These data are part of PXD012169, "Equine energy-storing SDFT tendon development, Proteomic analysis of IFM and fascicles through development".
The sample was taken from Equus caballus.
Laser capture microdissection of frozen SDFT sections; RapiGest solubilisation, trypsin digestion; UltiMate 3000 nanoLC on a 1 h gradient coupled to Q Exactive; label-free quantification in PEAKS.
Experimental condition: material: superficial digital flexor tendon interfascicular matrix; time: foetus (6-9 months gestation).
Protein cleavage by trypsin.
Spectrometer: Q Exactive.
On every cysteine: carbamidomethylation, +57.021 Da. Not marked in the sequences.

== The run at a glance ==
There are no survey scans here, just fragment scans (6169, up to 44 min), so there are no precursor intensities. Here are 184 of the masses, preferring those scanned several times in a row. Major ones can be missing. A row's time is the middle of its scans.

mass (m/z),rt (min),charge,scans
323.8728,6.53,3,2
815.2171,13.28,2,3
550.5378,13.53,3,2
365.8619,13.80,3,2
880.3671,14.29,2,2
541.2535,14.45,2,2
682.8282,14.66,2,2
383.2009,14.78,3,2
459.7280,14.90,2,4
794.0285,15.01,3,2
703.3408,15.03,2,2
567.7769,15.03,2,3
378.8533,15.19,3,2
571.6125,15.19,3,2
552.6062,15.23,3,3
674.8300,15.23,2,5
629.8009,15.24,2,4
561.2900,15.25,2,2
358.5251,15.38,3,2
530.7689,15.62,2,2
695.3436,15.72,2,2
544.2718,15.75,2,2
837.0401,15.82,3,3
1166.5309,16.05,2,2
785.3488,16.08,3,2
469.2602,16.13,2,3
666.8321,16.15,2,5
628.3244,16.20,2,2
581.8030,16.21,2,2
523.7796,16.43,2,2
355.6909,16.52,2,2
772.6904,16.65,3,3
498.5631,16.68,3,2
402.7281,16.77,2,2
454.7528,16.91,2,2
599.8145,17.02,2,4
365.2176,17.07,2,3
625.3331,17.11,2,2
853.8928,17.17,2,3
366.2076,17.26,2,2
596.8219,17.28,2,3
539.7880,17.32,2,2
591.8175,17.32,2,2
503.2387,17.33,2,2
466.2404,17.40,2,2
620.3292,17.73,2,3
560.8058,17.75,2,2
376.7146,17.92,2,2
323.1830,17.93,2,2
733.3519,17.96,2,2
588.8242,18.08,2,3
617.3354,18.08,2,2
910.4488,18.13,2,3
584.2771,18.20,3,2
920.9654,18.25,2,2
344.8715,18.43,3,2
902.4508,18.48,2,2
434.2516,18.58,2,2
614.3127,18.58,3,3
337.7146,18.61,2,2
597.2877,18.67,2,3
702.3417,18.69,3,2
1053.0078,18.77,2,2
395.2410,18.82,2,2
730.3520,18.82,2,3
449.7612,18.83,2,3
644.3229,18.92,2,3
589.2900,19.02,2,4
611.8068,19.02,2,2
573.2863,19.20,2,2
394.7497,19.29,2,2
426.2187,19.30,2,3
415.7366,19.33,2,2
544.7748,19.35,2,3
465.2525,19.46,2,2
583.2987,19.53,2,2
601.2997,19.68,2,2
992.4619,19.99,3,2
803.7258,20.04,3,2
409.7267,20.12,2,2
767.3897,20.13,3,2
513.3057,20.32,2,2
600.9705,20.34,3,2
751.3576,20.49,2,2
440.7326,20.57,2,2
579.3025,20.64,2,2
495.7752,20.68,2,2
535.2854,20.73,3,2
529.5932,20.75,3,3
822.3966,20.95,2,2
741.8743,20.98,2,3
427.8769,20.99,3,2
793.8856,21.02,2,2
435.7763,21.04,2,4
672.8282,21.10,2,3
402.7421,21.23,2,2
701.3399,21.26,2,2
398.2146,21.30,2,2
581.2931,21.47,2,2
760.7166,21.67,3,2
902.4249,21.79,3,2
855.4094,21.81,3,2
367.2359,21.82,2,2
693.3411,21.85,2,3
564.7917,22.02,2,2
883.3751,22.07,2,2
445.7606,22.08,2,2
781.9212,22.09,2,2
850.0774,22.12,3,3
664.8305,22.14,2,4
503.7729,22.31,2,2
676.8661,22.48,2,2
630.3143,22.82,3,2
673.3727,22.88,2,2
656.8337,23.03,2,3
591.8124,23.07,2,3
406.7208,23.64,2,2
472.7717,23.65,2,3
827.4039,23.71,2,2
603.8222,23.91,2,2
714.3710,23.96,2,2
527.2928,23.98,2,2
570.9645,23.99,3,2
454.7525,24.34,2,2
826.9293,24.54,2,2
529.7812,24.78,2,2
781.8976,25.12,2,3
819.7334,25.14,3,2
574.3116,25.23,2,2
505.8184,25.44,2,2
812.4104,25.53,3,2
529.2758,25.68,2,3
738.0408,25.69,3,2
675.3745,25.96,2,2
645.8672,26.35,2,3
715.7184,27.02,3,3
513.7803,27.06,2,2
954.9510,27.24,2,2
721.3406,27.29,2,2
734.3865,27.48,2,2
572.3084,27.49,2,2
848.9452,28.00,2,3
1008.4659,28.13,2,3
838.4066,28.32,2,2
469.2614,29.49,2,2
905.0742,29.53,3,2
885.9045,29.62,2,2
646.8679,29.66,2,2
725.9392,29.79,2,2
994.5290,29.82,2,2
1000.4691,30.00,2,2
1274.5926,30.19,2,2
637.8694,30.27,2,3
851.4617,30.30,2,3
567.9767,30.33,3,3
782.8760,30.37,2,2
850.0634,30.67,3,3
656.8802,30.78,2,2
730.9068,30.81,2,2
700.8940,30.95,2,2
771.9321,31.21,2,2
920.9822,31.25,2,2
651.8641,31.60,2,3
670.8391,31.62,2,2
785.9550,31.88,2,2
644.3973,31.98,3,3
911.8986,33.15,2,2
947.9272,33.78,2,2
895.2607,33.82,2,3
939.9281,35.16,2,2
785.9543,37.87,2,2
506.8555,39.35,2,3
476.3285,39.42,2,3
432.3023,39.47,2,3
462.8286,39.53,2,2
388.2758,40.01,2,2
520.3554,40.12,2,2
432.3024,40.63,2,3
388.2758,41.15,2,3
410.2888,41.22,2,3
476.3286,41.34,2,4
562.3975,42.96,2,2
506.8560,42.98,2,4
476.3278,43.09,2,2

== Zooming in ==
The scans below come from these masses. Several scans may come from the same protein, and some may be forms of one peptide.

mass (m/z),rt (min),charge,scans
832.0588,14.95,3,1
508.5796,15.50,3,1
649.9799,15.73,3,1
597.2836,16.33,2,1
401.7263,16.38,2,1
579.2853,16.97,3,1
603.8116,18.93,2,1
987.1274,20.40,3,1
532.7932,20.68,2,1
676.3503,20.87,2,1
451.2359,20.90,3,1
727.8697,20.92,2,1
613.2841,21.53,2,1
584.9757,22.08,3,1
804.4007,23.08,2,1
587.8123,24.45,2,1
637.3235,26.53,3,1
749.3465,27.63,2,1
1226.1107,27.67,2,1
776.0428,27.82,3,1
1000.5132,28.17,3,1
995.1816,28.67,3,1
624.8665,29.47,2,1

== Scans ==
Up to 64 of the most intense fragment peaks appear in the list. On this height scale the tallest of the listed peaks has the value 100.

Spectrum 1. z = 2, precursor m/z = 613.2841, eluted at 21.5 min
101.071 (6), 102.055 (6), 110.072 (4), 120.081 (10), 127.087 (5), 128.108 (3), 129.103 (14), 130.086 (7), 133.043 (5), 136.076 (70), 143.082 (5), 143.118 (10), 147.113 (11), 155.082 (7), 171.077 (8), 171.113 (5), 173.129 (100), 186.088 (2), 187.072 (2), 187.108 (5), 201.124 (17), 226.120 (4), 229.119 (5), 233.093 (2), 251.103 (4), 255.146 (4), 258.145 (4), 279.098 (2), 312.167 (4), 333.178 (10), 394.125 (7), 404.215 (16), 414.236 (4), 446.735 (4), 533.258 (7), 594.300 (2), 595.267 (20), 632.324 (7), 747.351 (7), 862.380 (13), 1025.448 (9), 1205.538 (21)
Candidate peptides:
  SLYDDVEAGEK - near certain, 99%
Peak labels:
* 102.055 = E immonium
* 129.103 = y1-H2O
* 130.086 = y1-NH3
* 136.076 = Y immonium
* 147.113 = y1
* 173.129 = a2
* 187.072 = internal GE
* 201.124 = b2
* 229.119 = internal VE
* 251.103 = internal YD-CO
* 258.145 = y2-H2O
* 279.098 = internal YD
* 333.178 = y3
* 394.125 = internal YDD
* 404.215 = y4
* 533.258 = y5
* 632.324 = y6
* 747.351 = y7
* 862.380 = y8
* 1025.448 = y9

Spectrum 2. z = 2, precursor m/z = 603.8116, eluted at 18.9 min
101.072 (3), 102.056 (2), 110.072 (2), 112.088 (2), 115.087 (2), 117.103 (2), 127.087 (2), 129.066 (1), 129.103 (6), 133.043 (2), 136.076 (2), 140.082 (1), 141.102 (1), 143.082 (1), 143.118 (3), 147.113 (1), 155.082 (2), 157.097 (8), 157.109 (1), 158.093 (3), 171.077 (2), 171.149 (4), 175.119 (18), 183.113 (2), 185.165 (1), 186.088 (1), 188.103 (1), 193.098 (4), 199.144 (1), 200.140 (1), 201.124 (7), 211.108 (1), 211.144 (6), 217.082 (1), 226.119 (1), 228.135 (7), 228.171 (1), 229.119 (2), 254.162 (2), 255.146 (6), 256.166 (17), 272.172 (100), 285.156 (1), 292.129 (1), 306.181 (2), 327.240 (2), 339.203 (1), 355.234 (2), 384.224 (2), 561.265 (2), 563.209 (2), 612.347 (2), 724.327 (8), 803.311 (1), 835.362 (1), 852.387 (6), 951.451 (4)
Candidate peptides:
  VGVVQYSSDPR - near certain, 99%
Peak labels:
* 101.072 = Q immonium
* 112.088 = R-NH3 immonium
* 129.103 = a2
* 136.076 = Y immonium
* 157.097 = b2
* 157.109 = y1-H2O
* 158.093 = y1-NH3
* 171.149 = internal VV-CO
* 175.119 = y1
* 199.144 = internal VV
* 200.140 = internal VQ-CO
* 228.135 = internal VQ
* 228.171 = a3
* 254.162 = y2-H2O
* 255.146 = y2-NH3
* 256.166 = b3
* 272.172 = y2
* 292.129 = internal QY
* 327.240 = a4
* 355.234 = b4
* 384.224 = internal GVVQ
* 561.265 = y5
* 724.327 = y6
* 835.362 = y7-NH3
* 852.387 = y7
* 951.451 = y8

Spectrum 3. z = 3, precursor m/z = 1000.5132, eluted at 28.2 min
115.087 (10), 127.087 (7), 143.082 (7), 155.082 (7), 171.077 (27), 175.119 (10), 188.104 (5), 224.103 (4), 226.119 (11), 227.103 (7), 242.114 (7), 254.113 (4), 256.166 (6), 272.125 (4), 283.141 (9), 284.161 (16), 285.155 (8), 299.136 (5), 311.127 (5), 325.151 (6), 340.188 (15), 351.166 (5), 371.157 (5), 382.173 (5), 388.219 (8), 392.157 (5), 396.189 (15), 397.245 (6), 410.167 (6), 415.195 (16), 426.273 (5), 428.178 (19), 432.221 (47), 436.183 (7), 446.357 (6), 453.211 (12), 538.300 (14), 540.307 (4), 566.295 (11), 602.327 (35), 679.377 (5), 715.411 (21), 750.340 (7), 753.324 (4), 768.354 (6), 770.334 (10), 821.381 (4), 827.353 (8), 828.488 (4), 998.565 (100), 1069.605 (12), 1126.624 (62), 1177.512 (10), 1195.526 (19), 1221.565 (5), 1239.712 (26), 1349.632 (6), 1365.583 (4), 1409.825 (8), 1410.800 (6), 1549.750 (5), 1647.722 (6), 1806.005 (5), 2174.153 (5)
Candidate peptides:
  GPSGEP(ox)GTAGPP(ox)GTP(ox)GPQGLLGAP(ox)GILGLP(ox)GSR - likely, 65%
  anything else - long shot, 35%
Peak labels:
* 127.087 = a2
* 143.082 = internal P(ox)G-CO
* 155.082 = b2
* 171.077 = internal P(ox)G
* 175.119 = y1
* 224.103 = b3-H2O
* 226.119 = internal PQ
* 242.114 = b3
* 254.113 = internal P(ox)GT-H2O
* 272.125 = internal P(ox)GT
* 283.141 = internal GPQ
* 284.161 = internal P(ox)GI
* 299.136 = b4
* 325.151 = internal GPP(ox)G
* 371.157 = internal PSGE
* 396.189 = internal P(ox)GPQ
* 397.245 = internal P(ox)GIL
* 410.167 = b5-H2O
* 415.195 = y4-NH3
* 428.178 = b5
* 432.221 = y4
* 453.211 = internal P(ox)GPQG
* 566.295 = internal P(ox)GPQGL
* 602.327 = y6
* 715.411 = y7
* 770.334 = b9
* 827.353 = b10
* 828.488 = y8
* 998.565 = y10
* 1069.605 = y11
* 1126.624 = y12
* 1177.512 = b14-H2O
* 1195.526 = b14
* 1239.712 = y13
* 1365.583 = b16
* 1409.825 = y15
* 1647.722 = b19

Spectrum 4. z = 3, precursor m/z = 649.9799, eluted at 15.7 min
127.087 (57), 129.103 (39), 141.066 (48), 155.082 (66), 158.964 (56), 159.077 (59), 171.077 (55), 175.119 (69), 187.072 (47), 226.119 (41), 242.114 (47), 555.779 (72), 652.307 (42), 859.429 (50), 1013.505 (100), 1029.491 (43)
Candidate peptides:
  GEP(ox)GAAGPQGPPGPSGEEGKR - long shot, 35%
  anything else - likely, 65%
Peak labels:
* 127.087 = internal GP-CO
* 155.082 = internal GP
* 159.077 = a2
* 171.077 = internal P(ox)G
* 175.119 = y1
* 187.072 = b2
* 226.119 = internal PQ
* 242.114 = internal P(ox)GA
* 555.779 = y11++
* 859.429 = y8
* 1013.505 = y10

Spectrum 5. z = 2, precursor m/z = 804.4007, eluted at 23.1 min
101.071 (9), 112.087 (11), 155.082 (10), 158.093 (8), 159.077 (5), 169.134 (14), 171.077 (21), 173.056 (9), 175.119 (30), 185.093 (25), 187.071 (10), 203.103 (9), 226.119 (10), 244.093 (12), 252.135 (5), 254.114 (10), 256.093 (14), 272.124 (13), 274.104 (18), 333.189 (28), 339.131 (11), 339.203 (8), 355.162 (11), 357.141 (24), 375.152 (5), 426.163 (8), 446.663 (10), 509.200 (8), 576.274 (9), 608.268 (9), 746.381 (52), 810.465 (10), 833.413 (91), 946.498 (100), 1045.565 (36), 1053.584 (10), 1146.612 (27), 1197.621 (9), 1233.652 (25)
Candidate peptides:
  GDTTSTVLSGLNEGTR - near certain, 99%
Peak labels:
* 112.087 = R-NH3 immonium
* 158.093 = y1-NH3
* 159.077 = internal GT
* 173.056 = b2
* 175.119 = y1
* 185.093 = internal TT-H2O
* 187.071 = internal EG
* 203.103 = internal TT
* 244.093 = internal NE
* 256.093 = b3-H2O
* 274.104 = b3
* 333.189 = y3
* 357.141 = b4-H2O
* 375.152 = b4
* 576.274 = y5
* 746.381 = y7
* 833.413 = y8
* 946.498 = y9
* 1045.565 = y10
* 1146.612 = y11
* 1233.652 = y12

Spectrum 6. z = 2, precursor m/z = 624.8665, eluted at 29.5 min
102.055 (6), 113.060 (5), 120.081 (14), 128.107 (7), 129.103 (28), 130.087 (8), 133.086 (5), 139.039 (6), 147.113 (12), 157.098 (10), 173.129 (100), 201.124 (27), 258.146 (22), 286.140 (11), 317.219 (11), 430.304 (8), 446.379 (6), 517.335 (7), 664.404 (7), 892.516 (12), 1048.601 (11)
Candidate peptides:
  SIGVEVFSLGIK - near certain, 99%
Peak labels:
* 102.055 = E immonium
* 120.081 = F immonium
* 129.103 = y1-H2O
* 130.087 = y1-NH3
* 147.113 = y1
* 157.098 = internal GV
* 173.129 = a2
* 201.124 = b2
* 258.146 = b3
* 286.140 = internal GVE
* 317.219 = y3
* 430.304 = y4
* 517.335 = y5
* 664.404 = y6
* 892.516 = y8
* 1048.601 = y10

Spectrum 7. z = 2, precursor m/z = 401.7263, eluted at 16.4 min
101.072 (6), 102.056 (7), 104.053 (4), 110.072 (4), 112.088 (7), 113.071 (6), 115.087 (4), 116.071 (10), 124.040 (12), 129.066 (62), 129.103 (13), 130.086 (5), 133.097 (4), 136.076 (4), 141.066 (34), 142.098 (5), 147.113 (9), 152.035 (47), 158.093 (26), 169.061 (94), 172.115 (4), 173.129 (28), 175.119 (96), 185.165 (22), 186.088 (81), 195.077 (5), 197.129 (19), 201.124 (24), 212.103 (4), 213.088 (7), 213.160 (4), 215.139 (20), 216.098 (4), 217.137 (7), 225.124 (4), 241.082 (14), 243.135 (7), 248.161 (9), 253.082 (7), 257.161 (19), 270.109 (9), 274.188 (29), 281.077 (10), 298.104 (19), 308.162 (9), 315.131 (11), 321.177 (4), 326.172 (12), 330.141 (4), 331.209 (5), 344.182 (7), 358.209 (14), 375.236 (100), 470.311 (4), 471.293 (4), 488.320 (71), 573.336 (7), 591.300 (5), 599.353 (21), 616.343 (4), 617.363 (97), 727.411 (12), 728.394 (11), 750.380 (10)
Candidate peptides:
  GQEITVR - near certain, 99%
Peak labels:
* 101.072 = Q immonium
* 102.056 = E immonium
* 112.088 = R-NH3 immonium
* 158.093 = a2
* 169.061 = b2-NH3
* 173.129 = internal TV-CO
* 175.119 = y1
* 186.088 = b2
* 197.129 = internal IT-H2O
* 201.124 = internal TV
* 215.139 = internal IT
* 225.124 = internal EI-H2O
* 243.135 = internal EI
* 257.161 = y2-NH3
* 274.188 = y2
* 298.104 = b3-NH3
* 315.131 = b3
* 326.172 = internal EIT-H2O
* 344.182 = internal EIT
* 358.209 = y3-NH3
* 375.236 = y3
* 470.311 = y4-H2O
* 471.293 = y4-NH3
* 488.320 = y4
* 599.353 = y5-H2O
* 617.363 = y5
* 727.411 = y6-H2O
* 728.394 = y6-NH3

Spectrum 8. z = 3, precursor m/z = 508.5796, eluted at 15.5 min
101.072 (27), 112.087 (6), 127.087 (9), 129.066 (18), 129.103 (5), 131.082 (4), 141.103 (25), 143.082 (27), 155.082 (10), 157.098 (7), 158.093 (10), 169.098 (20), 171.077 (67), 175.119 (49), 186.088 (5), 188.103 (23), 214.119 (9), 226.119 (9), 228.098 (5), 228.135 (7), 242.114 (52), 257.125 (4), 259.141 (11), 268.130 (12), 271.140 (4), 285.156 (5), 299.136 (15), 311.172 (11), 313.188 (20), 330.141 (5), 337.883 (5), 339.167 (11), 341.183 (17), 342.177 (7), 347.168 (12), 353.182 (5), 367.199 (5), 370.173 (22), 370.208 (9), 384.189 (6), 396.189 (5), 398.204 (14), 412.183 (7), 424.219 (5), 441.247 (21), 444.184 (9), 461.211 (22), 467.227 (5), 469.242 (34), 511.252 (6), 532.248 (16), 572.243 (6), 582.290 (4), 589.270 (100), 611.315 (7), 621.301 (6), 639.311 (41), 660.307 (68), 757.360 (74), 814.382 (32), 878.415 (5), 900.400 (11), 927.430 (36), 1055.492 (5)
Candidate peptides:
  GAP(ox)GAVGAP(ox)GPAGANGDR - likely, 70%
  anything else - long shot, 30%
Peak labels:
* 101.072 = a2
* 112.087 = R-NH3 immonium
* 127.087 = internal GP-CO
* 129.066 = b2
* 129.103 = internal VG-CO
* 141.103 = internal PA-CO
* 143.082 = internal P(ox)G-CO
* 155.082 = internal GP
* 157.098 = internal VG
* 158.093 = y1-NH3
* 169.098 = internal PA
* 171.077 = internal P(ox)G
* 175.119 = y1
* 186.088 = internal AN
* 214.119 = a3
* 226.119 = internal GPA
* 228.135 = internal GAV
* 242.114 = b3
* 268.130 = internal P(ox)GP
* 271.140 = a4
* 285.156 = internal GAVG
* 299.136 = b4
* 330.141 = y3-NH3
* 339.167 = internal AP(ox)GP
* 341.183 = internal P(ox)GAV
* 342.177 = a5
* 347.168 = y3
* 370.173 = b5
* 396.189 = internal P(ox)GPAG
* 398.204 = internal P(ox)GAVG
* 441.247 = a6
* 444.184 = y4-NH3
* 461.211 = y4
* 467.227 = internal P(ox)GPAGA
* 469.242 = b6
* 532.248 = y5
* 572.243 = y6-NH3
* 589.270 = y6
* 660.307 = y7
* 757.360 = y8
* 814.382 = y9
* 927.430 = y10
* 1055.492 = y12

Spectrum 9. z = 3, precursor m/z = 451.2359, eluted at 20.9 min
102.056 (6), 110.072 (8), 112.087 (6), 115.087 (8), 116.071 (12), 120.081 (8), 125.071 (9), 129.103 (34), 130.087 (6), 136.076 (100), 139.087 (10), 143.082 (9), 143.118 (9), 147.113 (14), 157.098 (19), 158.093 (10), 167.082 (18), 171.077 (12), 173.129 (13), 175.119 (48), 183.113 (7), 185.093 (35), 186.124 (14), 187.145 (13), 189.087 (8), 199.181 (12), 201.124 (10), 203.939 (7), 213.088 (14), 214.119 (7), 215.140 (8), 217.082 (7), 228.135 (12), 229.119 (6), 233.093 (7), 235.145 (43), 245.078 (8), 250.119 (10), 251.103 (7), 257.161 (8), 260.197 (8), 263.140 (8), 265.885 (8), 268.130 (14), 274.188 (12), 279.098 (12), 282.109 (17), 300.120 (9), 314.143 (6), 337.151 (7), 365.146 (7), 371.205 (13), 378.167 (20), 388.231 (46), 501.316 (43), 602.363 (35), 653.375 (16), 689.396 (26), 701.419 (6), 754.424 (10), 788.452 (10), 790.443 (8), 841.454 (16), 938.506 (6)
Candidate peptides:
  VYDPSTSTLNVR - near certain, 99%
Peak labels:
* 112.087 = R-NH3 immonium
* 136.076 = Y immonium
* 157.098 = internal PS-CO
* 158.093 = y1-NH3
* 167.082 = internal PS-H2O
* 171.077 = internal ST-H2O
* 175.119 = y1
* 185.093 = internal PS
* 186.124 = internal NV-CO
* 187.145 = internal TL-CO
* 189.087 = internal ST
* 213.088 = internal DP
* 214.119 = internal NV
* 215.140 = internal TL
* 228.135 = internal LN
* 235.145 = a2
* 251.103 = internal YD-CO
* 257.161 = y2-NH3
* 263.140 = b2
* 274.188 = y2
* 279.098 = internal YD
* 282.109 = internal DPS-H2O
* 300.120 = internal DPS
* 371.205 = y3-NH3
* 378.167 = b3
* 388.231 = y3
* 501.316 = y4
* 602.363 = y5
* 689.396 = y6
* 790.443 = y7

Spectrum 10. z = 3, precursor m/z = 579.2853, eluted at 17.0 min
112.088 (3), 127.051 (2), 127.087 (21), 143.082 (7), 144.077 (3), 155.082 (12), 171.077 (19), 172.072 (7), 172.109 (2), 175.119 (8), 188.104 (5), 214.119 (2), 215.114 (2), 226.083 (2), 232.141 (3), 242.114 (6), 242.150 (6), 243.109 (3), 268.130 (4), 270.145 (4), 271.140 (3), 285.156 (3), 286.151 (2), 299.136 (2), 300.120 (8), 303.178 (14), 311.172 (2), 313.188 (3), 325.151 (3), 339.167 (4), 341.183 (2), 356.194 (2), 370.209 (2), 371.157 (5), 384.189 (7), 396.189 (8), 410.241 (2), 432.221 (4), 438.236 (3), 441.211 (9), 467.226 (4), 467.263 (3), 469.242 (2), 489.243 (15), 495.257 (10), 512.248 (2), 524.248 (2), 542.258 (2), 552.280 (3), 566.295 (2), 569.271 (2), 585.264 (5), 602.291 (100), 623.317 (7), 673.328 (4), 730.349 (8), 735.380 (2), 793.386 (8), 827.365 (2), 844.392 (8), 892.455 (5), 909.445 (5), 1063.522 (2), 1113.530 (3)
Candidate peptides:
  GPP(ox)GAVGAP(ox)GVNGAP(ox)GEAGR - likely, 65%
  GP(ox)PGAVGAP(ox)GVNGAP(ox)GEAGR - long shot, 10%
  anything else - long shot, 25%
Peak labels, taking the likeliest candidate:
* 112.088 = R-NH3 immonium
* 127.087 = a2
* 143.082 = internal P(ox)G-CO
* 144.077 = internal NG-CO
* 155.082 = b2
* 171.077 = internal P(ox)G
* 172.072 = internal NG
* 175.119 = y1
* 214.119 = internal VN
* 215.114 = y2-NH3
* 232.141 = y2
* 242.114 = internal P(ox)GA
* 243.109 = internal NGA
* 268.130 = b3
* 270.145 = internal P(ox)GV
* 271.140 = internal GVN
* 285.156 = internal GAVG
* 286.151 = y3-NH3
* 299.136 = internal GAP(ox)G
* 300.120 = internal P(ox)GE
* 303.178 = y3
* 325.151 = b4
* 339.167 = internal PP(ox)GA
* 341.183 = internal P(ox)GAV
* 371.157 = internal AP(ox)GE
* 384.189 = internal P(ox)GVN
* 396.189 = b5
* 432.221 = y4
* 438.236 = internal PP(ox)GAV
* 441.211 = internal P(ox)GVNG
* 467.263 = a6
* 469.242 = internal P(ox)GAVGA
* 489.243 = y5
* 495.257 = b6
* 512.248 = internal P(ox)GVNGA
* 552.280 = b7
* 585.264 = y6-NH3
* 602.291 = y6
* 623.317 = b8
* 673.328 = y7
* 730.349 = y8
* 793.386 = b10
* 827.365 = y9-NH3
* 844.392 = y9
* 892.455 = b11
* 1063.522 = b13
* 1113.530 = y12

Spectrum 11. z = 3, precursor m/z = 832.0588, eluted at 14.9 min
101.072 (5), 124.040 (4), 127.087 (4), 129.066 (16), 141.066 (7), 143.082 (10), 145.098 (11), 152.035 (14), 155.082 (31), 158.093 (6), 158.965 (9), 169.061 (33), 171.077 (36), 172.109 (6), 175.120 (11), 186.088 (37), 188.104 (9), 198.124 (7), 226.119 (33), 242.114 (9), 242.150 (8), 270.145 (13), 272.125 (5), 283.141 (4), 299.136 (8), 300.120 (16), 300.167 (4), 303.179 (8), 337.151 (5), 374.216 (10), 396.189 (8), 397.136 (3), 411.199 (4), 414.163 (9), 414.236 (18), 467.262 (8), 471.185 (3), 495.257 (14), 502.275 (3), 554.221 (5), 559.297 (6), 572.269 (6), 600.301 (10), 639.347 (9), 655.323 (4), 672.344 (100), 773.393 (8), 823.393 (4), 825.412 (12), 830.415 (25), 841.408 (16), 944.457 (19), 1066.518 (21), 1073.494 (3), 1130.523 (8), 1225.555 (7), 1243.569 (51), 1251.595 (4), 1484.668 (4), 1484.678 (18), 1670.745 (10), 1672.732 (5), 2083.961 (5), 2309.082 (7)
Candidate peptides: no confident match

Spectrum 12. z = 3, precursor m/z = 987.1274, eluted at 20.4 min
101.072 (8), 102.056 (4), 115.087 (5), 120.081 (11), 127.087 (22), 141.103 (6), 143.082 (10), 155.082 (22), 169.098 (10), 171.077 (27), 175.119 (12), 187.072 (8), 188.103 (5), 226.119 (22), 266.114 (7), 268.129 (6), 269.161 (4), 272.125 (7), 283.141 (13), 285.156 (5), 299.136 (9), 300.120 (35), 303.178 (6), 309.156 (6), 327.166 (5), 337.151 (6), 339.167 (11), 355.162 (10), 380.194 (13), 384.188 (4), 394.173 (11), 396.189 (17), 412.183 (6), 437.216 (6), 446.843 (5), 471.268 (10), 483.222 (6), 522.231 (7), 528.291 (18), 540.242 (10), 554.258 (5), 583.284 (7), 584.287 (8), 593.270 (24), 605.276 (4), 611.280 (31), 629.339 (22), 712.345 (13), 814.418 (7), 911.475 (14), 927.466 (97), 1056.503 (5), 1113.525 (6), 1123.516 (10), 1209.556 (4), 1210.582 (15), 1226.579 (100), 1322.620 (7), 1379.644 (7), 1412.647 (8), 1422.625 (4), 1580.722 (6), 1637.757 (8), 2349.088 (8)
Candidate peptides:
  GPP(ox)GASGAPGPQGFQGPAGEP(ox)GEP(ox)GQTGPAGAR - likely, 70%
  anything else - long shot, 30%
Peak labels:
* 101.072 = Q immonium
* 102.056 = E immonium
* 120.081 = F immonium
* 127.087 = a2
* 141.103 = internal AP-CO
* 143.082 = internal P(ox)G-CO
* 155.082 = b2
* 169.098 = internal AP
* 171.077 = internal P(ox)G
* 175.119 = y1
* 187.072 = internal GE
* 226.119 = internal PQ
* 268.129 = b3
* 283.141 = internal GPQ
* 299.136 = internal P(ox)GQ
* 300.120 = internal GEP(ox)
* 303.178 = y3
* 327.166 = internal TGPA
* 339.167 = internal PP(ox)GA
* 355.162 = internal PAGE
* 380.194 = internal PGPQ
* 384.188 = internal QTGP
* 396.189 = b5
* 437.216 = internal PGPQG
* 471.268 = y5
* 483.222 = b6
* 522.231 = b7-H2O
* 528.291 = y6
* 540.242 = b7
* 554.258 = internal P(ox)GQTGP
* 583.284 = a8
* 584.287 = internal PGPQGF
* 593.270 = b8-H2O
* 605.276 = y13-NH3++
* 611.280 = b8
* 629.339 = y7
* 814.418 = y9
* 927.466 = y10
* 1056.503 = y11
* 1113.525 = y12
* 1209.556 = y13-NH3
* 1226.579 = y13
* 1322.620 = b15
* 1379.644 = b16
* 1412.647 = y15
* 1580.722 = y17
* 1637.757 = y18
* 2349.088 = y25

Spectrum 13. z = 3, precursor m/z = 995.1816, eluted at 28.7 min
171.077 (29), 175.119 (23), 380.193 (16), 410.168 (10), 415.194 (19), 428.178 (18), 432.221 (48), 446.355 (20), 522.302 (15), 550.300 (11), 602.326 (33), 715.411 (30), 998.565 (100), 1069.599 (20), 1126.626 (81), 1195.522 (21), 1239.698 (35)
Candidate peptides:
  GPSGEP(ox)GTAGPP(ox)GTPGPQGLLGAP(ox)GILGLP(ox)GSR - long shot, 30%
  anything else - likely, 70%
Peak labels:
* 171.077 = internal P(ox)G
* 175.119 = y1
* 380.193 = internal PGPQ
* 410.168 = b5-H2O
* 415.194 = y4-NH3
* 428.178 = b5
* 432.221 = y4
* 550.300 = internal PGPQGL
* 602.326 = y6
* 715.411 = y7
* 998.565 = y10
* 1069.599 = y11
* 1126.626 = y12
* 1195.522 = b14
* 1239.698 = y13

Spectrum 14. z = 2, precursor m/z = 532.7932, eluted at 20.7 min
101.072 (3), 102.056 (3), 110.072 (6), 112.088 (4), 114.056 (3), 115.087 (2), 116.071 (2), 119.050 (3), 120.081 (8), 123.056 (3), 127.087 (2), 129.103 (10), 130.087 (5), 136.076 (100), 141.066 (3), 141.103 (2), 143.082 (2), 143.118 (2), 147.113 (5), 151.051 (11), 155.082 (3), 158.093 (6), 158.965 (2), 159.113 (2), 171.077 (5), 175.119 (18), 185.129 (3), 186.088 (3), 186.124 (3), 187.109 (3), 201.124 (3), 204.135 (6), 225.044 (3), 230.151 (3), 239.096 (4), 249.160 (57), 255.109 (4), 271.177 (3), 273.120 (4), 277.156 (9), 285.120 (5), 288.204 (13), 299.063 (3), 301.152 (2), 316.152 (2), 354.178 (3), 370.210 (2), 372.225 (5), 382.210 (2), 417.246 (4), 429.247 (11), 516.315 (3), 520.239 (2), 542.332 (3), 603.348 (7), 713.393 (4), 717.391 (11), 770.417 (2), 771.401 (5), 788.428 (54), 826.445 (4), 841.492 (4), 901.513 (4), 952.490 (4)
Candidate peptides:
  YIANSVELR - near certain, 99%
Peak labels:
* 102.056 = E immonium
* 112.088 = R-NH3 immonium
* 136.076 = Y immonium
* 158.093 = y1-NH3
* 159.113 = internal SV-CO
* 175.119 = y1
* 185.129 = internal IA
* 186.088 = internal AN
* 187.109 = internal SV
* 249.160 = a2
* 255.109 = internal ANS-H2O
* 271.177 = y2-NH3
* 273.120 = internal ANS
* 277.156 = b2
* 288.204 = y2
* 301.152 = internal NSV
* 316.152 = internal SVE
* 417.246 = y3
* 516.315 = y4
* 603.348 = y5
* 717.391 = y6
* 770.417 = y7-H2O
* 771.401 = y7-NH3
* 788.428 = y7
* 901.513 = y8

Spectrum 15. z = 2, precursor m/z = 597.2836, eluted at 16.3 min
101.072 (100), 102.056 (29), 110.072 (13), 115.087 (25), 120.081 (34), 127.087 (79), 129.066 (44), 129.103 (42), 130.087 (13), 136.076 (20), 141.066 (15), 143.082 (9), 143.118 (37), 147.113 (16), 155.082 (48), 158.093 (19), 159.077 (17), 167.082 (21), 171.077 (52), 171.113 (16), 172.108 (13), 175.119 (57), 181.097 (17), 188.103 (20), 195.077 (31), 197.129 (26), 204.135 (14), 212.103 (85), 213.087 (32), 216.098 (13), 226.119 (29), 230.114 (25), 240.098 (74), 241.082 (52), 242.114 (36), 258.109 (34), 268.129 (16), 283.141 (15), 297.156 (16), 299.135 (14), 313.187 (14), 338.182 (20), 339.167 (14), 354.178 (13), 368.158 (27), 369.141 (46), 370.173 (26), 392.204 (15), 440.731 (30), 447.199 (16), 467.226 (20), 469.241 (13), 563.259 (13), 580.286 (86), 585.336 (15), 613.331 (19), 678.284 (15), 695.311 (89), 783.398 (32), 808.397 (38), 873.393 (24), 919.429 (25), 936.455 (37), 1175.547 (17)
Candidate peptides:
  QEQIDNQYR - near certain, 99%
Peak labels:
* 101.072 = a1
* 102.056 = E immonium
* 136.076 = Y immonium
* 158.093 = y1-NH3
* 175.119 = y1
* 230.114 = a2
* 240.098 = b2-H2O
* 241.082 = b2-NH3
* 258.109 = b2
* 338.182 = y2
* 368.158 = b3-H2O
* 369.141 = b3-NH3
* 563.259 = y4-NH3
* 580.286 = y4
* 678.284 = y5-NH3
* 695.311 = y5
* 808.397 = y6
* 919.429 = y7-NH3
* 936.455 = y7

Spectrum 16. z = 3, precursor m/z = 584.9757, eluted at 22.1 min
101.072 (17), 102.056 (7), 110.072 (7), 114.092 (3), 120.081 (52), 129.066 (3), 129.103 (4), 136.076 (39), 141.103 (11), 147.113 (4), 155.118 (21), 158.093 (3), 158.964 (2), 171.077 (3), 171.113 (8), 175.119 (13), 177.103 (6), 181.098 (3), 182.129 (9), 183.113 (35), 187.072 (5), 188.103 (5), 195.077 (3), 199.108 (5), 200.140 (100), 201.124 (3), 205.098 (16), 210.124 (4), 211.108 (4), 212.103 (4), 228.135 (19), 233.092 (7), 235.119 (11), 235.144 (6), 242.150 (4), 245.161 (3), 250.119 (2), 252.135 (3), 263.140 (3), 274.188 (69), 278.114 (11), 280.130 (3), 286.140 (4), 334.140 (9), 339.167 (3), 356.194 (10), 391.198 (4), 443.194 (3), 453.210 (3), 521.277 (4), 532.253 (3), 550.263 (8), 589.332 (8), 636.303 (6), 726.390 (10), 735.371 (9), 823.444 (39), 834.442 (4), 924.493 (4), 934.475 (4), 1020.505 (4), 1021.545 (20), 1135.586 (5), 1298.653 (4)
Candidate peptides:
  NIQVYNPTPHSLDVR - near certain, 99%
Peak labels:
* 101.072 = Q immonium
* 110.072 = H immonium
* 136.076 = Y immonium
* 158.093 = y1-NH3
* 171.113 = internal PT-CO
* 175.119 = y1
* 181.098 = internal PT-H2O
* 183.113 = internal SL-H2O
* 199.108 = internal PT
* 200.140 = a2
* 201.124 = internal SL
* 210.124 = b2-H2O
* 211.108 = b2-NH3
* 212.103 = internal NP
* 228.135 = b2
* 235.119 = internal PH
* 235.144 = internal VY-CO
* 242.150 = internal IQ
* 250.119 = internal YN-CO
* 263.140 = internal VY
* 274.188 = y2
* 278.114 = internal YN
* 339.167 = b3-NH3
* 356.194 = b3
* 391.198 = internal QVY
* 453.210 = internal HSLD
* 550.263 = internal PHSLD
* 589.332 = y5
* 726.390 = y6
* 823.444 = y7
* 924.493 = y8
* 1021.545 = y9
* 1135.586 = y10
* 1298.653 = y11

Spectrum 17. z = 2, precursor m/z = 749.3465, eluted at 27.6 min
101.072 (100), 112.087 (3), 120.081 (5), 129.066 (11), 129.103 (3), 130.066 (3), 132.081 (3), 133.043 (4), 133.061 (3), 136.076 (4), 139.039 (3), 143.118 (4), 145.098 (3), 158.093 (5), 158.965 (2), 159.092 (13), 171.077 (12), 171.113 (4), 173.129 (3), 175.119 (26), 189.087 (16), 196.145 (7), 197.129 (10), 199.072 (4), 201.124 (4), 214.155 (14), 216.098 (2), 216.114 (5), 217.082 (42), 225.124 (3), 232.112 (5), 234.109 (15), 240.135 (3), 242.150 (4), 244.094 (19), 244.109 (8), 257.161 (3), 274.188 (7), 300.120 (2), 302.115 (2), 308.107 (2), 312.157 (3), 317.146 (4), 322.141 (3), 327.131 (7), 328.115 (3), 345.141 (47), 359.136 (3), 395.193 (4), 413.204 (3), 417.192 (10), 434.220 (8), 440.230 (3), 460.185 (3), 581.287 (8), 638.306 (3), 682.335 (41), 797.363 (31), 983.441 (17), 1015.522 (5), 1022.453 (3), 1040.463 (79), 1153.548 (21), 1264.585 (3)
Candidate peptides:
  TDQIGWDTFCVR - near certain, 99%
Peak labels:
* 101.072 = Q immonium
* 112.087 = R-NH3 immonium
* 120.081 = F immonium
* 133.043 = C(cam) immonium
* 143.118 = internal IG-CO
* 158.093 = y1-NH3
* 159.092 = W immonium
* 171.113 = internal IG
* 175.119 = y1
* 189.087 = a2
* 199.072 = b2-H2O
* 214.155 = internal QI-CO
* 216.098 = internal DQ-CO
* 216.114 = internal GW-CO
* 217.082 = b2
* 242.150 = internal QI
* 244.094 = internal DQ
* 244.109 = internal GW
* 257.161 = y2-NH3
* 274.188 = y2
* 302.115 = internal WD
* 308.107 = internal FC
* 317.146 = a3
* 327.131 = b3-H2O
* 328.115 = b3-NH3
* 345.141 = b3
* 359.136 = internal GWD
* 417.192 = y3-NH3
* 434.220 = y3
* 460.185 = internal GWDT
* 581.287 = y4
* 682.335 = y5
* 797.363 = y6
* 983.441 = y7
* 1022.453 = y8-H2O
* 1040.463 = y8
* 1153.548 = y9
* 1264.585 = y10-NH3

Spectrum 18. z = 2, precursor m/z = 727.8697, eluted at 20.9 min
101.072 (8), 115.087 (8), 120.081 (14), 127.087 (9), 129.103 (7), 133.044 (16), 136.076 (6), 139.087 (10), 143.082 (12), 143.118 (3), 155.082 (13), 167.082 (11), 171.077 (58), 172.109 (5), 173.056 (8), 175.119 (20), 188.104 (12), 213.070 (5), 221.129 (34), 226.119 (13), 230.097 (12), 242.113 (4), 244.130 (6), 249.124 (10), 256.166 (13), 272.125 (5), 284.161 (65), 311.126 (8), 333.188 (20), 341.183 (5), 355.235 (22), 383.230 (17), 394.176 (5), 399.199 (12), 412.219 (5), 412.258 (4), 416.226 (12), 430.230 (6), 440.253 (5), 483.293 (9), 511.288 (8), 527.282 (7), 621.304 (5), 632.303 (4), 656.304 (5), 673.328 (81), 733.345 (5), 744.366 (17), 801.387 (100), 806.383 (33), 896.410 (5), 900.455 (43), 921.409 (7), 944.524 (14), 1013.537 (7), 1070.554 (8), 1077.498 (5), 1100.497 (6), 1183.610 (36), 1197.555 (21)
Candidate peptides:
  DGVP(ox)GLVGAP(ox)GSP(ox)GAR - likely, 75%
  anything else - long shot, 25%
Peak labels:
* 173.056 = b2
* 175.119 = y1
* 242.113 = internal GAP(ox)
* 244.130 = a3
* 272.125 = b3
* 284.161 = internal P(ox)GL
* 341.183 = internal VGAP(ox)
* 383.230 = internal VP(ox)GL
* 399.199 = y4-NH3
* 416.226 = y4
* 440.253 = internal P(ox)GLVG
* 511.288 = internal P(ox)GLVGA
* 656.304 = y7-NH3
* 673.328 = y7
* 744.366 = y8
* 801.387 = y9
* 900.455 = y10
* 1013.537 = y11
* 1070.554 = y12
* 1183.610 = y13

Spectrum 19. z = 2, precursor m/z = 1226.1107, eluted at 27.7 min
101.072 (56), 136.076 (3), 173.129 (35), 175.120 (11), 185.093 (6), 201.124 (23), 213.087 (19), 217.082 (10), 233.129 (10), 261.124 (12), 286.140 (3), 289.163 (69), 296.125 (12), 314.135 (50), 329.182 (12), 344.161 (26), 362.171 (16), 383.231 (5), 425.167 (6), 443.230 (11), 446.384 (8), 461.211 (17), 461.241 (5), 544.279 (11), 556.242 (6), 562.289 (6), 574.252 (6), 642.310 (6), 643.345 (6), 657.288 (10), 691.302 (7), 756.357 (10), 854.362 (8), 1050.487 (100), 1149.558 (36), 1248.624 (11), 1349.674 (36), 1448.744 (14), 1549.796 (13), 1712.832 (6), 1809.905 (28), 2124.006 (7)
Candidate peptides:
  SLQPDTPYTVTVVPVYTEGDGGR - near certain, 99%
Peak labels:
* 101.072 = Q immonium
* 136.076 = Y immonium
* 173.129 = a2
* 175.120 = y1
* 185.093 = internal PD-CO
* 201.124 = b2
* 213.087 = internal PD
* 217.082 = internal DT
* 233.129 = internal PY-CO
* 261.124 = internal PY
* 289.163 = y3
* 296.125 = internal PDT-H2O
* 314.135 = internal PDT
* 329.182 = b3
* 344.161 = internal TPY-H2O
* 362.171 = internal TPY
* 461.211 = y5
* 461.241 = internal PYTV
* 562.289 = internal PYTVT
* 574.252 = internal PDTPY
* 642.310 = b6
* 691.302 = y7
* 854.362 = y8
* 1050.487 = y10
* 1149.558 = y11
* 1248.624 = y12
* 1349.674 = y13
* 1448.744 = y14
* 1549.796 = y15
* 1809.905 = y17

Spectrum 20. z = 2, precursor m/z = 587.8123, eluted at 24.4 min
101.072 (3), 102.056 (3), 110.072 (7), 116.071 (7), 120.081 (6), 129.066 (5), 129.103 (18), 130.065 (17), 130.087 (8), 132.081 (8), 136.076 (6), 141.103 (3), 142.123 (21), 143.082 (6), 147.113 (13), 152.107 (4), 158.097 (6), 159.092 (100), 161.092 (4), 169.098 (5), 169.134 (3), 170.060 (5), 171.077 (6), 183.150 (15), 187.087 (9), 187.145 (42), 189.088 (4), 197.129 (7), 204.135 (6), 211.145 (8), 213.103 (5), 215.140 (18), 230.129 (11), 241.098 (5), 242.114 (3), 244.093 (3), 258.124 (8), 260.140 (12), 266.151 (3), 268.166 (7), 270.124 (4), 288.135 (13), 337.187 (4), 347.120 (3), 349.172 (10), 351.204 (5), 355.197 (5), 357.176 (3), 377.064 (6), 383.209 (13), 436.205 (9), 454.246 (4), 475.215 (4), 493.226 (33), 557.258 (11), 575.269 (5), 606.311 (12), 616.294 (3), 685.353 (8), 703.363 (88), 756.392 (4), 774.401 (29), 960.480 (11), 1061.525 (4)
Candidate peptides:
  ITWAPLGSSDK - near certain, 99%
Peak labels:
* 129.103 = y1-H2O
* 130.087 = y1-NH3
* 141.103 = internal AP-CO
* 147.113 = y1
* 159.092 = W immonium
* 169.098 = internal AP
* 183.150 = internal PL-CO
* 187.145 = a2
* 197.129 = b2-H2O
* 211.145 = internal PL
* 215.140 = b2
* 230.129 = internal WA-CO
* 258.124 = internal WA
* 260.140 = internal TW-CO
* 268.166 = internal PLG
* 270.124 = internal TW-H2O
* 288.135 = internal TW
* 347.120 = internal GSSD
* 349.172 = y3
* 355.197 = internal PLGS
* 383.209 = b3-H2O
* 436.205 = y4
* 454.246 = b4-H2O
* 475.215 = y5-H2O
* 493.226 = y5
* 557.258 = internal PLGSSD
* 606.311 = y6
* 685.353 = y7-H2O
* 703.363 = y7
* 756.392 = y8-H2O
* 774.401 = y8
* 960.480 = y9
* 1061.525 = y10

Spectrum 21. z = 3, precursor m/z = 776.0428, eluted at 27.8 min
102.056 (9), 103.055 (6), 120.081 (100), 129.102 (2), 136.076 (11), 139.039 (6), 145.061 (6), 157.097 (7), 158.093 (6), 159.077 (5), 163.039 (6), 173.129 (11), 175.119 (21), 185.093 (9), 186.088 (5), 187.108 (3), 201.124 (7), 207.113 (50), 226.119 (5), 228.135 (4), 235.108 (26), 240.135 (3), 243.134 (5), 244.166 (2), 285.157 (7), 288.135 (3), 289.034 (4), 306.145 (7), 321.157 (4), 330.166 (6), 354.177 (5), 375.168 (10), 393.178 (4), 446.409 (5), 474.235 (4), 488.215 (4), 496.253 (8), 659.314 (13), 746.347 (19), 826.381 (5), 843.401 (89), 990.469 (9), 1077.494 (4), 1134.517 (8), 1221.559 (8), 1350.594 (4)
Candidate peptides:
  SFASVQGVSLESGSFPSYSAYR - near certain, 99%
Peak labels:
* 102.056 = E immonium
* 120.081 = F immonium
* 129.102 = internal GV-CO
* 136.076 = Y immonium
* 145.061 = internal SG
* 157.097 = internal GV
* 158.093 = y1-NH3
* 159.077 = internal AS
* 173.129 = internal SL-CO
* 175.119 = y1
* 185.093 = internal PS
* 186.088 = internal QG
* 187.108 = internal SV
* 201.124 = internal SL
* 207.113 = a2
* 228.135 = internal VQ
* 235.108 = b2
* 243.134 = internal LE
* 285.157 = internal VQG
* 288.135 = b3-H2O
* 306.145 = b3
* 321.157 = y2-NH3
* 330.166 = y5++
* 375.168 = b4-H2O
* 393.178 = b4
* 474.235 = b5-H2O
* 496.253 = y4
* 659.314 = y5
* 746.347 = y6
* 826.381 = y7-NH3
* 843.401 = y7
* 990.469 = y8
* 1077.494 = y9
* 1134.517 = y10
* 1221.559 = y11
* 1350.594 = y12

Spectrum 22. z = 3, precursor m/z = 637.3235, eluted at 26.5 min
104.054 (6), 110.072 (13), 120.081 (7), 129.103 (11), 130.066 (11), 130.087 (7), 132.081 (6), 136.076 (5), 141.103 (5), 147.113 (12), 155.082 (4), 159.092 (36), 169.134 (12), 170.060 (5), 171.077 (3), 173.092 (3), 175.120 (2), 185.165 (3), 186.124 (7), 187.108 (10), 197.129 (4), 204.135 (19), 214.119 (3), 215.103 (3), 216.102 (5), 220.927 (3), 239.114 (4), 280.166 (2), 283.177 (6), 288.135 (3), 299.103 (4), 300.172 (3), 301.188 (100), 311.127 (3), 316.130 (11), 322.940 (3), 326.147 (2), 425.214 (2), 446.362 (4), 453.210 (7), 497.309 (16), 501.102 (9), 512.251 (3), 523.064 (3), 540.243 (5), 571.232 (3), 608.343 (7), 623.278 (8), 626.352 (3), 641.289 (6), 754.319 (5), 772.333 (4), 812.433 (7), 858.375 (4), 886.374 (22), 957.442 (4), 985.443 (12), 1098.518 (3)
Candidate peptides:
  DVTHSTMNVLWEPVPGK - near certain, 99%
Peak labels:
* 104.054 = M immonium
* 110.072 = H immonium
* 129.103 = y1-H2O
* 130.087 = y1-NH3
* 147.113 = y1
* 155.082 = internal PG
* 159.092 = W immonium
* 169.134 = internal PV-CO
* 186.124 = y2-H2O
* 187.108 = a2
* 197.129 = internal PV
* 204.135 = y2
* 214.119 = internal NV
* 215.103 = b2
* 239.114 = internal TH
* 283.177 = y3-H2O
* 288.135 = internal WE-CO
* 300.172 = internal LW
* 301.188 = y3
* 316.130 = internal WE
* 326.147 = internal THS
* 425.214 = a4
* 453.210 = b4
* 497.309 = y5
* 512.251 = a5
* 540.243 = b5
* 608.343 = y6-H2O
* 623.278 = b6-H2O
* 626.352 = y6
* 641.289 = b6
* 754.319 = b7-H2O
* 772.333 = b7
* 812.433 = y7
* 858.375 = a8
* 886.374 = b8
* 957.442 = a9
* 985.443 = b9
* 1098.518 = b10

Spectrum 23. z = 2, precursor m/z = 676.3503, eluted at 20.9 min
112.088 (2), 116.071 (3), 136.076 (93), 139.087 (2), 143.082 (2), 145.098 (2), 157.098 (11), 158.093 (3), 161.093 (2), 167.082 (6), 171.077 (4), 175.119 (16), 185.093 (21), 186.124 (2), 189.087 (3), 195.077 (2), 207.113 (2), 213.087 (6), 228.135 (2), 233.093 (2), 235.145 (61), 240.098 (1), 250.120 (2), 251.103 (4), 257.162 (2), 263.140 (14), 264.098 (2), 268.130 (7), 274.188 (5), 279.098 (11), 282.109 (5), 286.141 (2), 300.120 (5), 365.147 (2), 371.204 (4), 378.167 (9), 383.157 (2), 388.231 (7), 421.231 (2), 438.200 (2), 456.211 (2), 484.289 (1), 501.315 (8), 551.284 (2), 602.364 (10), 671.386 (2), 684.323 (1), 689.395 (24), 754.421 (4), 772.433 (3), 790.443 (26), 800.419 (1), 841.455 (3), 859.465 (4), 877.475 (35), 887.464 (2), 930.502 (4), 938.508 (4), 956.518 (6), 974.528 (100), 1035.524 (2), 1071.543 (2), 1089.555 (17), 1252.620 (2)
Same neutral mass as scan 9, at another charge and at about the same time. Shared peaks include that scan's b3, y1, y2, y3, y4, y5, y6 and y7.
Candidate peptides:
  VYDPSTSTLNVR - near certain, 99%
Peak labels:
* 112.088 = R-NH3 immonium
* 136.076 = Y immonium
* 157.098 = internal PS-CO
* 158.093 = y1-NH3
* 161.093 = internal ST-CO
* 167.082 = internal PS-H2O
* 171.077 = internal ST-H2O
* 175.119 = y1
* 185.093 = internal PS
* 189.087 = internal ST
* 213.087 = internal DP
* 228.135 = internal LN
* 235.145 = a2
* 251.103 = internal YD-CO
* 257.162 = y2-NH3
* 263.140 = b2
* 268.130 = internal PST-H2O
* 274.188 = y2
* 279.098 = internal YD
* 282.109 = internal DPS-H2O
* 286.141 = internal PST
* 300.120 = internal DPS
* 371.204 = y3-NH3
* 378.167 = b3
* 388.231 = y3
* 484.289 = y4-NH3
* 501.315 = y4
* 602.364 = y5
* 671.386 = y6-H2O
* 689.395 = y6
* 772.433 = y7-H2O
* 790.443 = y7
* 859.465 = y8-H2O
* 877.475 = y8
* 956.518 = y9-H2O
* 974.528 = y9
* 1071.543 = y10-H2O
* 1089.555 = y10
* 1252.620 = y11

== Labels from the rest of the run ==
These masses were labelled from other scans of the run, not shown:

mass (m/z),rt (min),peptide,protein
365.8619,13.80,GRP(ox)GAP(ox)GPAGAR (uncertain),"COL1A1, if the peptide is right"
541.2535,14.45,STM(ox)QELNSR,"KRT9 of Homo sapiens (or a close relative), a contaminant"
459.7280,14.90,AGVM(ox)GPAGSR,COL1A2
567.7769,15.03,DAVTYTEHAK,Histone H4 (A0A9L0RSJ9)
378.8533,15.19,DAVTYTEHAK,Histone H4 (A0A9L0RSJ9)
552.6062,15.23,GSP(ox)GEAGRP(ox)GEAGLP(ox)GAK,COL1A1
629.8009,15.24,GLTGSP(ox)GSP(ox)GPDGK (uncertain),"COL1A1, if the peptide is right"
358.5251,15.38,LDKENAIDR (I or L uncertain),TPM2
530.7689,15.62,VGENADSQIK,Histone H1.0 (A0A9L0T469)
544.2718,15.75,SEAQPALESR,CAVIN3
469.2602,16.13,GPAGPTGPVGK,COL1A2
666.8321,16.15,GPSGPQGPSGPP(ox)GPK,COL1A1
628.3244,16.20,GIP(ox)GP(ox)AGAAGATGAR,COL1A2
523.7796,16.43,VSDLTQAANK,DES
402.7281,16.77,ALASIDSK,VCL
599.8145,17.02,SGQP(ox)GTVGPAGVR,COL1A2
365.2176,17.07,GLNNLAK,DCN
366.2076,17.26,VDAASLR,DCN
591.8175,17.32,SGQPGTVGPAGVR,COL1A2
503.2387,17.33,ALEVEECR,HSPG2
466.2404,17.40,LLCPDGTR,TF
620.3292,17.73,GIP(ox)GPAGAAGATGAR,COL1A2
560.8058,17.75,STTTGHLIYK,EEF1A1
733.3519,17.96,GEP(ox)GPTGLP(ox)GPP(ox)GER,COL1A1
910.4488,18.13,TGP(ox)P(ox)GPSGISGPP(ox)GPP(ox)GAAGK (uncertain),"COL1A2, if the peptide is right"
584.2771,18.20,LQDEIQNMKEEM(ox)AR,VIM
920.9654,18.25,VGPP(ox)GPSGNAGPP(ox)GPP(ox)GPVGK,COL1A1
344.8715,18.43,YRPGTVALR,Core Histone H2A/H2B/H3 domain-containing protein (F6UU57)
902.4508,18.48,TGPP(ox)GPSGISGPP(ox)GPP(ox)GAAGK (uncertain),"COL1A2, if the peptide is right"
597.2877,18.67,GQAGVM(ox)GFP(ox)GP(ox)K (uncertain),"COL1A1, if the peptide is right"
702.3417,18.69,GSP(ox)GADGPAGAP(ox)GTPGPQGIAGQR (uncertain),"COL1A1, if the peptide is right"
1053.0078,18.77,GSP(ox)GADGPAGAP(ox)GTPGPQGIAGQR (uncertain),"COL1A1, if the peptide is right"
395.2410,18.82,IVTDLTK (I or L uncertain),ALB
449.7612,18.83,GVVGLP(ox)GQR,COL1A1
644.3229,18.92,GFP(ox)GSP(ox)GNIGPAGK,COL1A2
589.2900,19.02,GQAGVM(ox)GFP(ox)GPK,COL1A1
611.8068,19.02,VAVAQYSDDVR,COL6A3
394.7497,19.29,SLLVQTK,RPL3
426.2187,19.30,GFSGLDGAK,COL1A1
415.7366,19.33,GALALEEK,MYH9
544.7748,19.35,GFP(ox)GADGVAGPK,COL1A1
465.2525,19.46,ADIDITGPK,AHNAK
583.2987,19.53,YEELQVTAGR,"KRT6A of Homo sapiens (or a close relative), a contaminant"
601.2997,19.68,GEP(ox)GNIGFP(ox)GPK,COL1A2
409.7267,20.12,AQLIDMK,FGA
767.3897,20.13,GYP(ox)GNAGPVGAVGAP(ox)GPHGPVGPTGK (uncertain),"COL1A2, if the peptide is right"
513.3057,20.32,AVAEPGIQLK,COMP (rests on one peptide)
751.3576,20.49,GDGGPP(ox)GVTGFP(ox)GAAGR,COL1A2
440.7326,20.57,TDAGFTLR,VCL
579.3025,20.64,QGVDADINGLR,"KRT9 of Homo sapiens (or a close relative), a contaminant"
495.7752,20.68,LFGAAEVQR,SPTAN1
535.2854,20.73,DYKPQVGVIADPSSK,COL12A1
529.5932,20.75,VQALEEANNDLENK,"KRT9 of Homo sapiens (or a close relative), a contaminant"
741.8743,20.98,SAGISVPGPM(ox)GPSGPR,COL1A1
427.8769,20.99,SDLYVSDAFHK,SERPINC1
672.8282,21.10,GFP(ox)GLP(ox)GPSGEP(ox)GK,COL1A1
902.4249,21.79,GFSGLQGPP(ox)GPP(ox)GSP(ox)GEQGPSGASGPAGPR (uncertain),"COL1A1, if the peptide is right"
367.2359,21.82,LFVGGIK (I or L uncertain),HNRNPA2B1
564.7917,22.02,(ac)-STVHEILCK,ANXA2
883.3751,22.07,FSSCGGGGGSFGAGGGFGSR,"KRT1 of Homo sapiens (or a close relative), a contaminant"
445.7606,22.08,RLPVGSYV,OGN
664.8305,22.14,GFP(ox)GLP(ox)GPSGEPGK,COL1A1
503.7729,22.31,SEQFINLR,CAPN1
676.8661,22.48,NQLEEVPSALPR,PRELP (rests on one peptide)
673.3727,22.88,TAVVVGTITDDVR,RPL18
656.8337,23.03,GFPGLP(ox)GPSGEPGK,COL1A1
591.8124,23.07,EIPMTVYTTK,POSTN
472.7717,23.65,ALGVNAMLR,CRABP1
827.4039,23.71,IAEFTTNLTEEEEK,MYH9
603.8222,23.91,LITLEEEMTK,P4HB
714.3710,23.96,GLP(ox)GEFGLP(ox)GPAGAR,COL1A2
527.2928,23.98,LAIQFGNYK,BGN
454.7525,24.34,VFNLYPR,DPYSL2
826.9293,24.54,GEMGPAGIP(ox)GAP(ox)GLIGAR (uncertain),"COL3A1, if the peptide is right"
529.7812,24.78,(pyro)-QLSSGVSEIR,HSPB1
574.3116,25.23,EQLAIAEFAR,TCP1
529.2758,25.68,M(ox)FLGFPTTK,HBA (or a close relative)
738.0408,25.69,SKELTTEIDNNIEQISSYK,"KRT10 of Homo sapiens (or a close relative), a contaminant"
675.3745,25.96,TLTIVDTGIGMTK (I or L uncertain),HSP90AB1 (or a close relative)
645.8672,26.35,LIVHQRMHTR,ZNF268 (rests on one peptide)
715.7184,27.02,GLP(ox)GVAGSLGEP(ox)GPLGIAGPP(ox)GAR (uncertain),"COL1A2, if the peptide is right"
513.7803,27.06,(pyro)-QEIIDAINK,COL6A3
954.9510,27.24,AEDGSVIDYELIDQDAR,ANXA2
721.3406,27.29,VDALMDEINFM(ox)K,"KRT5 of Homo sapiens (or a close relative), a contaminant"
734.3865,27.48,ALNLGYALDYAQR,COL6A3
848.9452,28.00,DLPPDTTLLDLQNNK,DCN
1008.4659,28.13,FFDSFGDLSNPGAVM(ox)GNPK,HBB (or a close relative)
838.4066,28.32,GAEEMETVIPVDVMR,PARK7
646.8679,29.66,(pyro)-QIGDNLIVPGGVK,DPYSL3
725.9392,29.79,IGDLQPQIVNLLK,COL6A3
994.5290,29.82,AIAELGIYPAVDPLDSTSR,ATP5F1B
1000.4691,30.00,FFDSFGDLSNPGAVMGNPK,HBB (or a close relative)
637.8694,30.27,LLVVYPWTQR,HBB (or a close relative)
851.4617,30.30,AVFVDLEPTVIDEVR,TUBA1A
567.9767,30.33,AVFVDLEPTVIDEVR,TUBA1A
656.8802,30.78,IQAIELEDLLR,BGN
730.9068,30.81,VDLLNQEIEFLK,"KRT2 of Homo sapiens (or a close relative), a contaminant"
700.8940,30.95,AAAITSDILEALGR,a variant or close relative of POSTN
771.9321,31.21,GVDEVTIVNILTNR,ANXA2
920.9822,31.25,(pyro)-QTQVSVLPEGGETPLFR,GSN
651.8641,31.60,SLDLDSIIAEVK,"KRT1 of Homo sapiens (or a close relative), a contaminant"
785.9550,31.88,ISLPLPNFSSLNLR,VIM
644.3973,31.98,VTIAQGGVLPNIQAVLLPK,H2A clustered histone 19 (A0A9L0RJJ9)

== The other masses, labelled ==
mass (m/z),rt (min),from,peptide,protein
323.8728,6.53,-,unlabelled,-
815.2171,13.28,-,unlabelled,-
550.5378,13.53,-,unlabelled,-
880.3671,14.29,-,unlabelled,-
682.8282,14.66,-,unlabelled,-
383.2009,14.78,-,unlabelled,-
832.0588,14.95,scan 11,unlabelled,-
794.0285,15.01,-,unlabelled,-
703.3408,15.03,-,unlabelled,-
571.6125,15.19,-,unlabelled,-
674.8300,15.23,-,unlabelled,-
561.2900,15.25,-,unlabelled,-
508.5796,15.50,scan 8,GAP(ox)GAVGAP(ox)GPAGANGDR (uncertain),"COL1A2, if the peptide is right"
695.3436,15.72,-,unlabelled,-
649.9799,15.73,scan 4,GEP(ox)GAAGPQGPPGPSGEEGKR (only a guess),"COL1A2, if the peptide is right"
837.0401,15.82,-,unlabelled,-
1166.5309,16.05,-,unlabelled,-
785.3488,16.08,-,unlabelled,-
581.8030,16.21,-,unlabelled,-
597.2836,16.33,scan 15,QEQIDNQYR,SPTAN1
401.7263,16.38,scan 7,GQEITVR,COL12A1
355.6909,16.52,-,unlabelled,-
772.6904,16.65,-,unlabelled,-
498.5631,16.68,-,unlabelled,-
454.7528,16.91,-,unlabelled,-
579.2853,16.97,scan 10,GPP(ox)GAVGAP(ox)GVNGAP(ox)GEAGR (uncertain),"COL1A2, if the peptide is right"
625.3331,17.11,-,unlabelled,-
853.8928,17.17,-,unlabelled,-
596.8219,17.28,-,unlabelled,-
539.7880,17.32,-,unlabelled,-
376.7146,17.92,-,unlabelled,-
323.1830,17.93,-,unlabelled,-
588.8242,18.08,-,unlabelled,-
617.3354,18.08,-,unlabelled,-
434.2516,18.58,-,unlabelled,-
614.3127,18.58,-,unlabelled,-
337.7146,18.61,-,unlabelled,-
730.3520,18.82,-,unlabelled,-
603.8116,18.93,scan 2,VGVVQYSSDPR,COL12A1
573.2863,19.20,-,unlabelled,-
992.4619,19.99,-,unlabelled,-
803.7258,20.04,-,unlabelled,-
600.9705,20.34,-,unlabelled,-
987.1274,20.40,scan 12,GPP(ox)GASGAPGPQGFQGPAGEP(ox)GEP(ox)GQTGPAGAR (uncertain),"COL1A2, if the peptide is right"
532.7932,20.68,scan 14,YIANSVELR,RPN2
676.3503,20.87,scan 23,VYDPSTSTLNVR,COL12A1
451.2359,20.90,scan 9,VYDPSTSTLNVR,COL12A1
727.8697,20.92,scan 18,DGVP(ox)GLVGAP(ox)GSP(ox)GAR (uncertain),"COL21A1, if the peptide is right"
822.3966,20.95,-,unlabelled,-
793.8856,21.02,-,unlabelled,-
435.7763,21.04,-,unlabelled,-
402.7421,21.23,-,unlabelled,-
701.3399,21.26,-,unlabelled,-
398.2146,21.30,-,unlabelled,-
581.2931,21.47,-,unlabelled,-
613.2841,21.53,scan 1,SLYDDVEAGEK,COL12A1
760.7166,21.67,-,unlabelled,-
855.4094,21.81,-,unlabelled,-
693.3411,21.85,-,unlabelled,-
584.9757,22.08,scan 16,NIQVYNPTPHSLDVR,COL12A1
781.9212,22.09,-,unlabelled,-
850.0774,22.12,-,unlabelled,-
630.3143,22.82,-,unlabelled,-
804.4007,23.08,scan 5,GDTTSTVLSGLNEGTR,COL12A1
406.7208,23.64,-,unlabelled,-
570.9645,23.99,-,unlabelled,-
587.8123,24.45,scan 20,ITWAPLGSSDK,COL12A1
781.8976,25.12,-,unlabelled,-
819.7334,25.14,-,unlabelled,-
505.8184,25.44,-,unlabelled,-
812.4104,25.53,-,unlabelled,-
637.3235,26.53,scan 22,DVTHSTMNVLWEPVPGK,COL12A1
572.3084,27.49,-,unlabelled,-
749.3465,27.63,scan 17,TDQIGWDTFCVR,COL12A1
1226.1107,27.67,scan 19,SLQPDTPYTVTVVPVYTEGDGGR,COL12A1
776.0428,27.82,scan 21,SFASVQGVSLESGSFPSYSAYR,COL12A1
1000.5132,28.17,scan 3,GPSGEP(ox)GTAGPP(ox)GTP(ox)GPQGLLGAP(ox)GILGLP(ox)GSR (uncertain),"COL1A2, if the peptide is right"
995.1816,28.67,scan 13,GPSGEP(ox)GTAGPP(ox)GTPGPQGLLGAP(ox)GILGLP(ox)GSR (only a guess),"COL1A2, if the peptide is right"
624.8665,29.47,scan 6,SIGVEVFSLGIK,COL12A1
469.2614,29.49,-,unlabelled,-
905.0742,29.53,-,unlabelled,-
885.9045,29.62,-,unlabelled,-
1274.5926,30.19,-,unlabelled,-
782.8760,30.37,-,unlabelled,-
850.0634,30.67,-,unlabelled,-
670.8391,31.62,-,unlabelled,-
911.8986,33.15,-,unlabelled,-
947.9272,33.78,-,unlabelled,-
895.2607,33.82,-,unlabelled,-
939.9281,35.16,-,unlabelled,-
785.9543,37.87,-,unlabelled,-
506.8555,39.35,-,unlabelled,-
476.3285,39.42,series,"likely a PEG-type polymer or detergent, one of a series with steps of C2H4O",-
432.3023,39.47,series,"likely a PEG-type polymer or detergent, one of a series with steps of C2H4O",-
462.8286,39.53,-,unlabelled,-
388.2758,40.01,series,"likely a PEG-type polymer or detergent, one of a series with steps of C2H4O",-
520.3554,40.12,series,"likely a PEG-type polymer or detergent, one of a series with steps of C2H4O",-
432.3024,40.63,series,"likely a PEG-type polymer or detergent, one of a series with steps of C2H4O",-
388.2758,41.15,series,"likely a PEG-type polymer or detergent, one of a series with steps of C2H4O",-
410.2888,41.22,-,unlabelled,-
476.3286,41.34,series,"likely a PEG-type polymer or detergent, one of a series with steps of C2H4O",-
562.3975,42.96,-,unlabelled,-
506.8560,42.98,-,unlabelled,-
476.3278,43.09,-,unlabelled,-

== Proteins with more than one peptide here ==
- Scans 1, 2, 5, 6, 7, 9, 16, 17, 19, 20, 21, 22 and 23: 12 peptides of Collagen alpha-1(XII) chain (COL12A1, A0A3Q2HPX3). These scans cover residues 179-189, 266-277, 863-878, 941-951, 1576-1592, 1687-1697, 1854-1865, 1904-1926, 1941-1955, 2214-2225, 2247-2253 and 2535-2556 of its 3120 residues.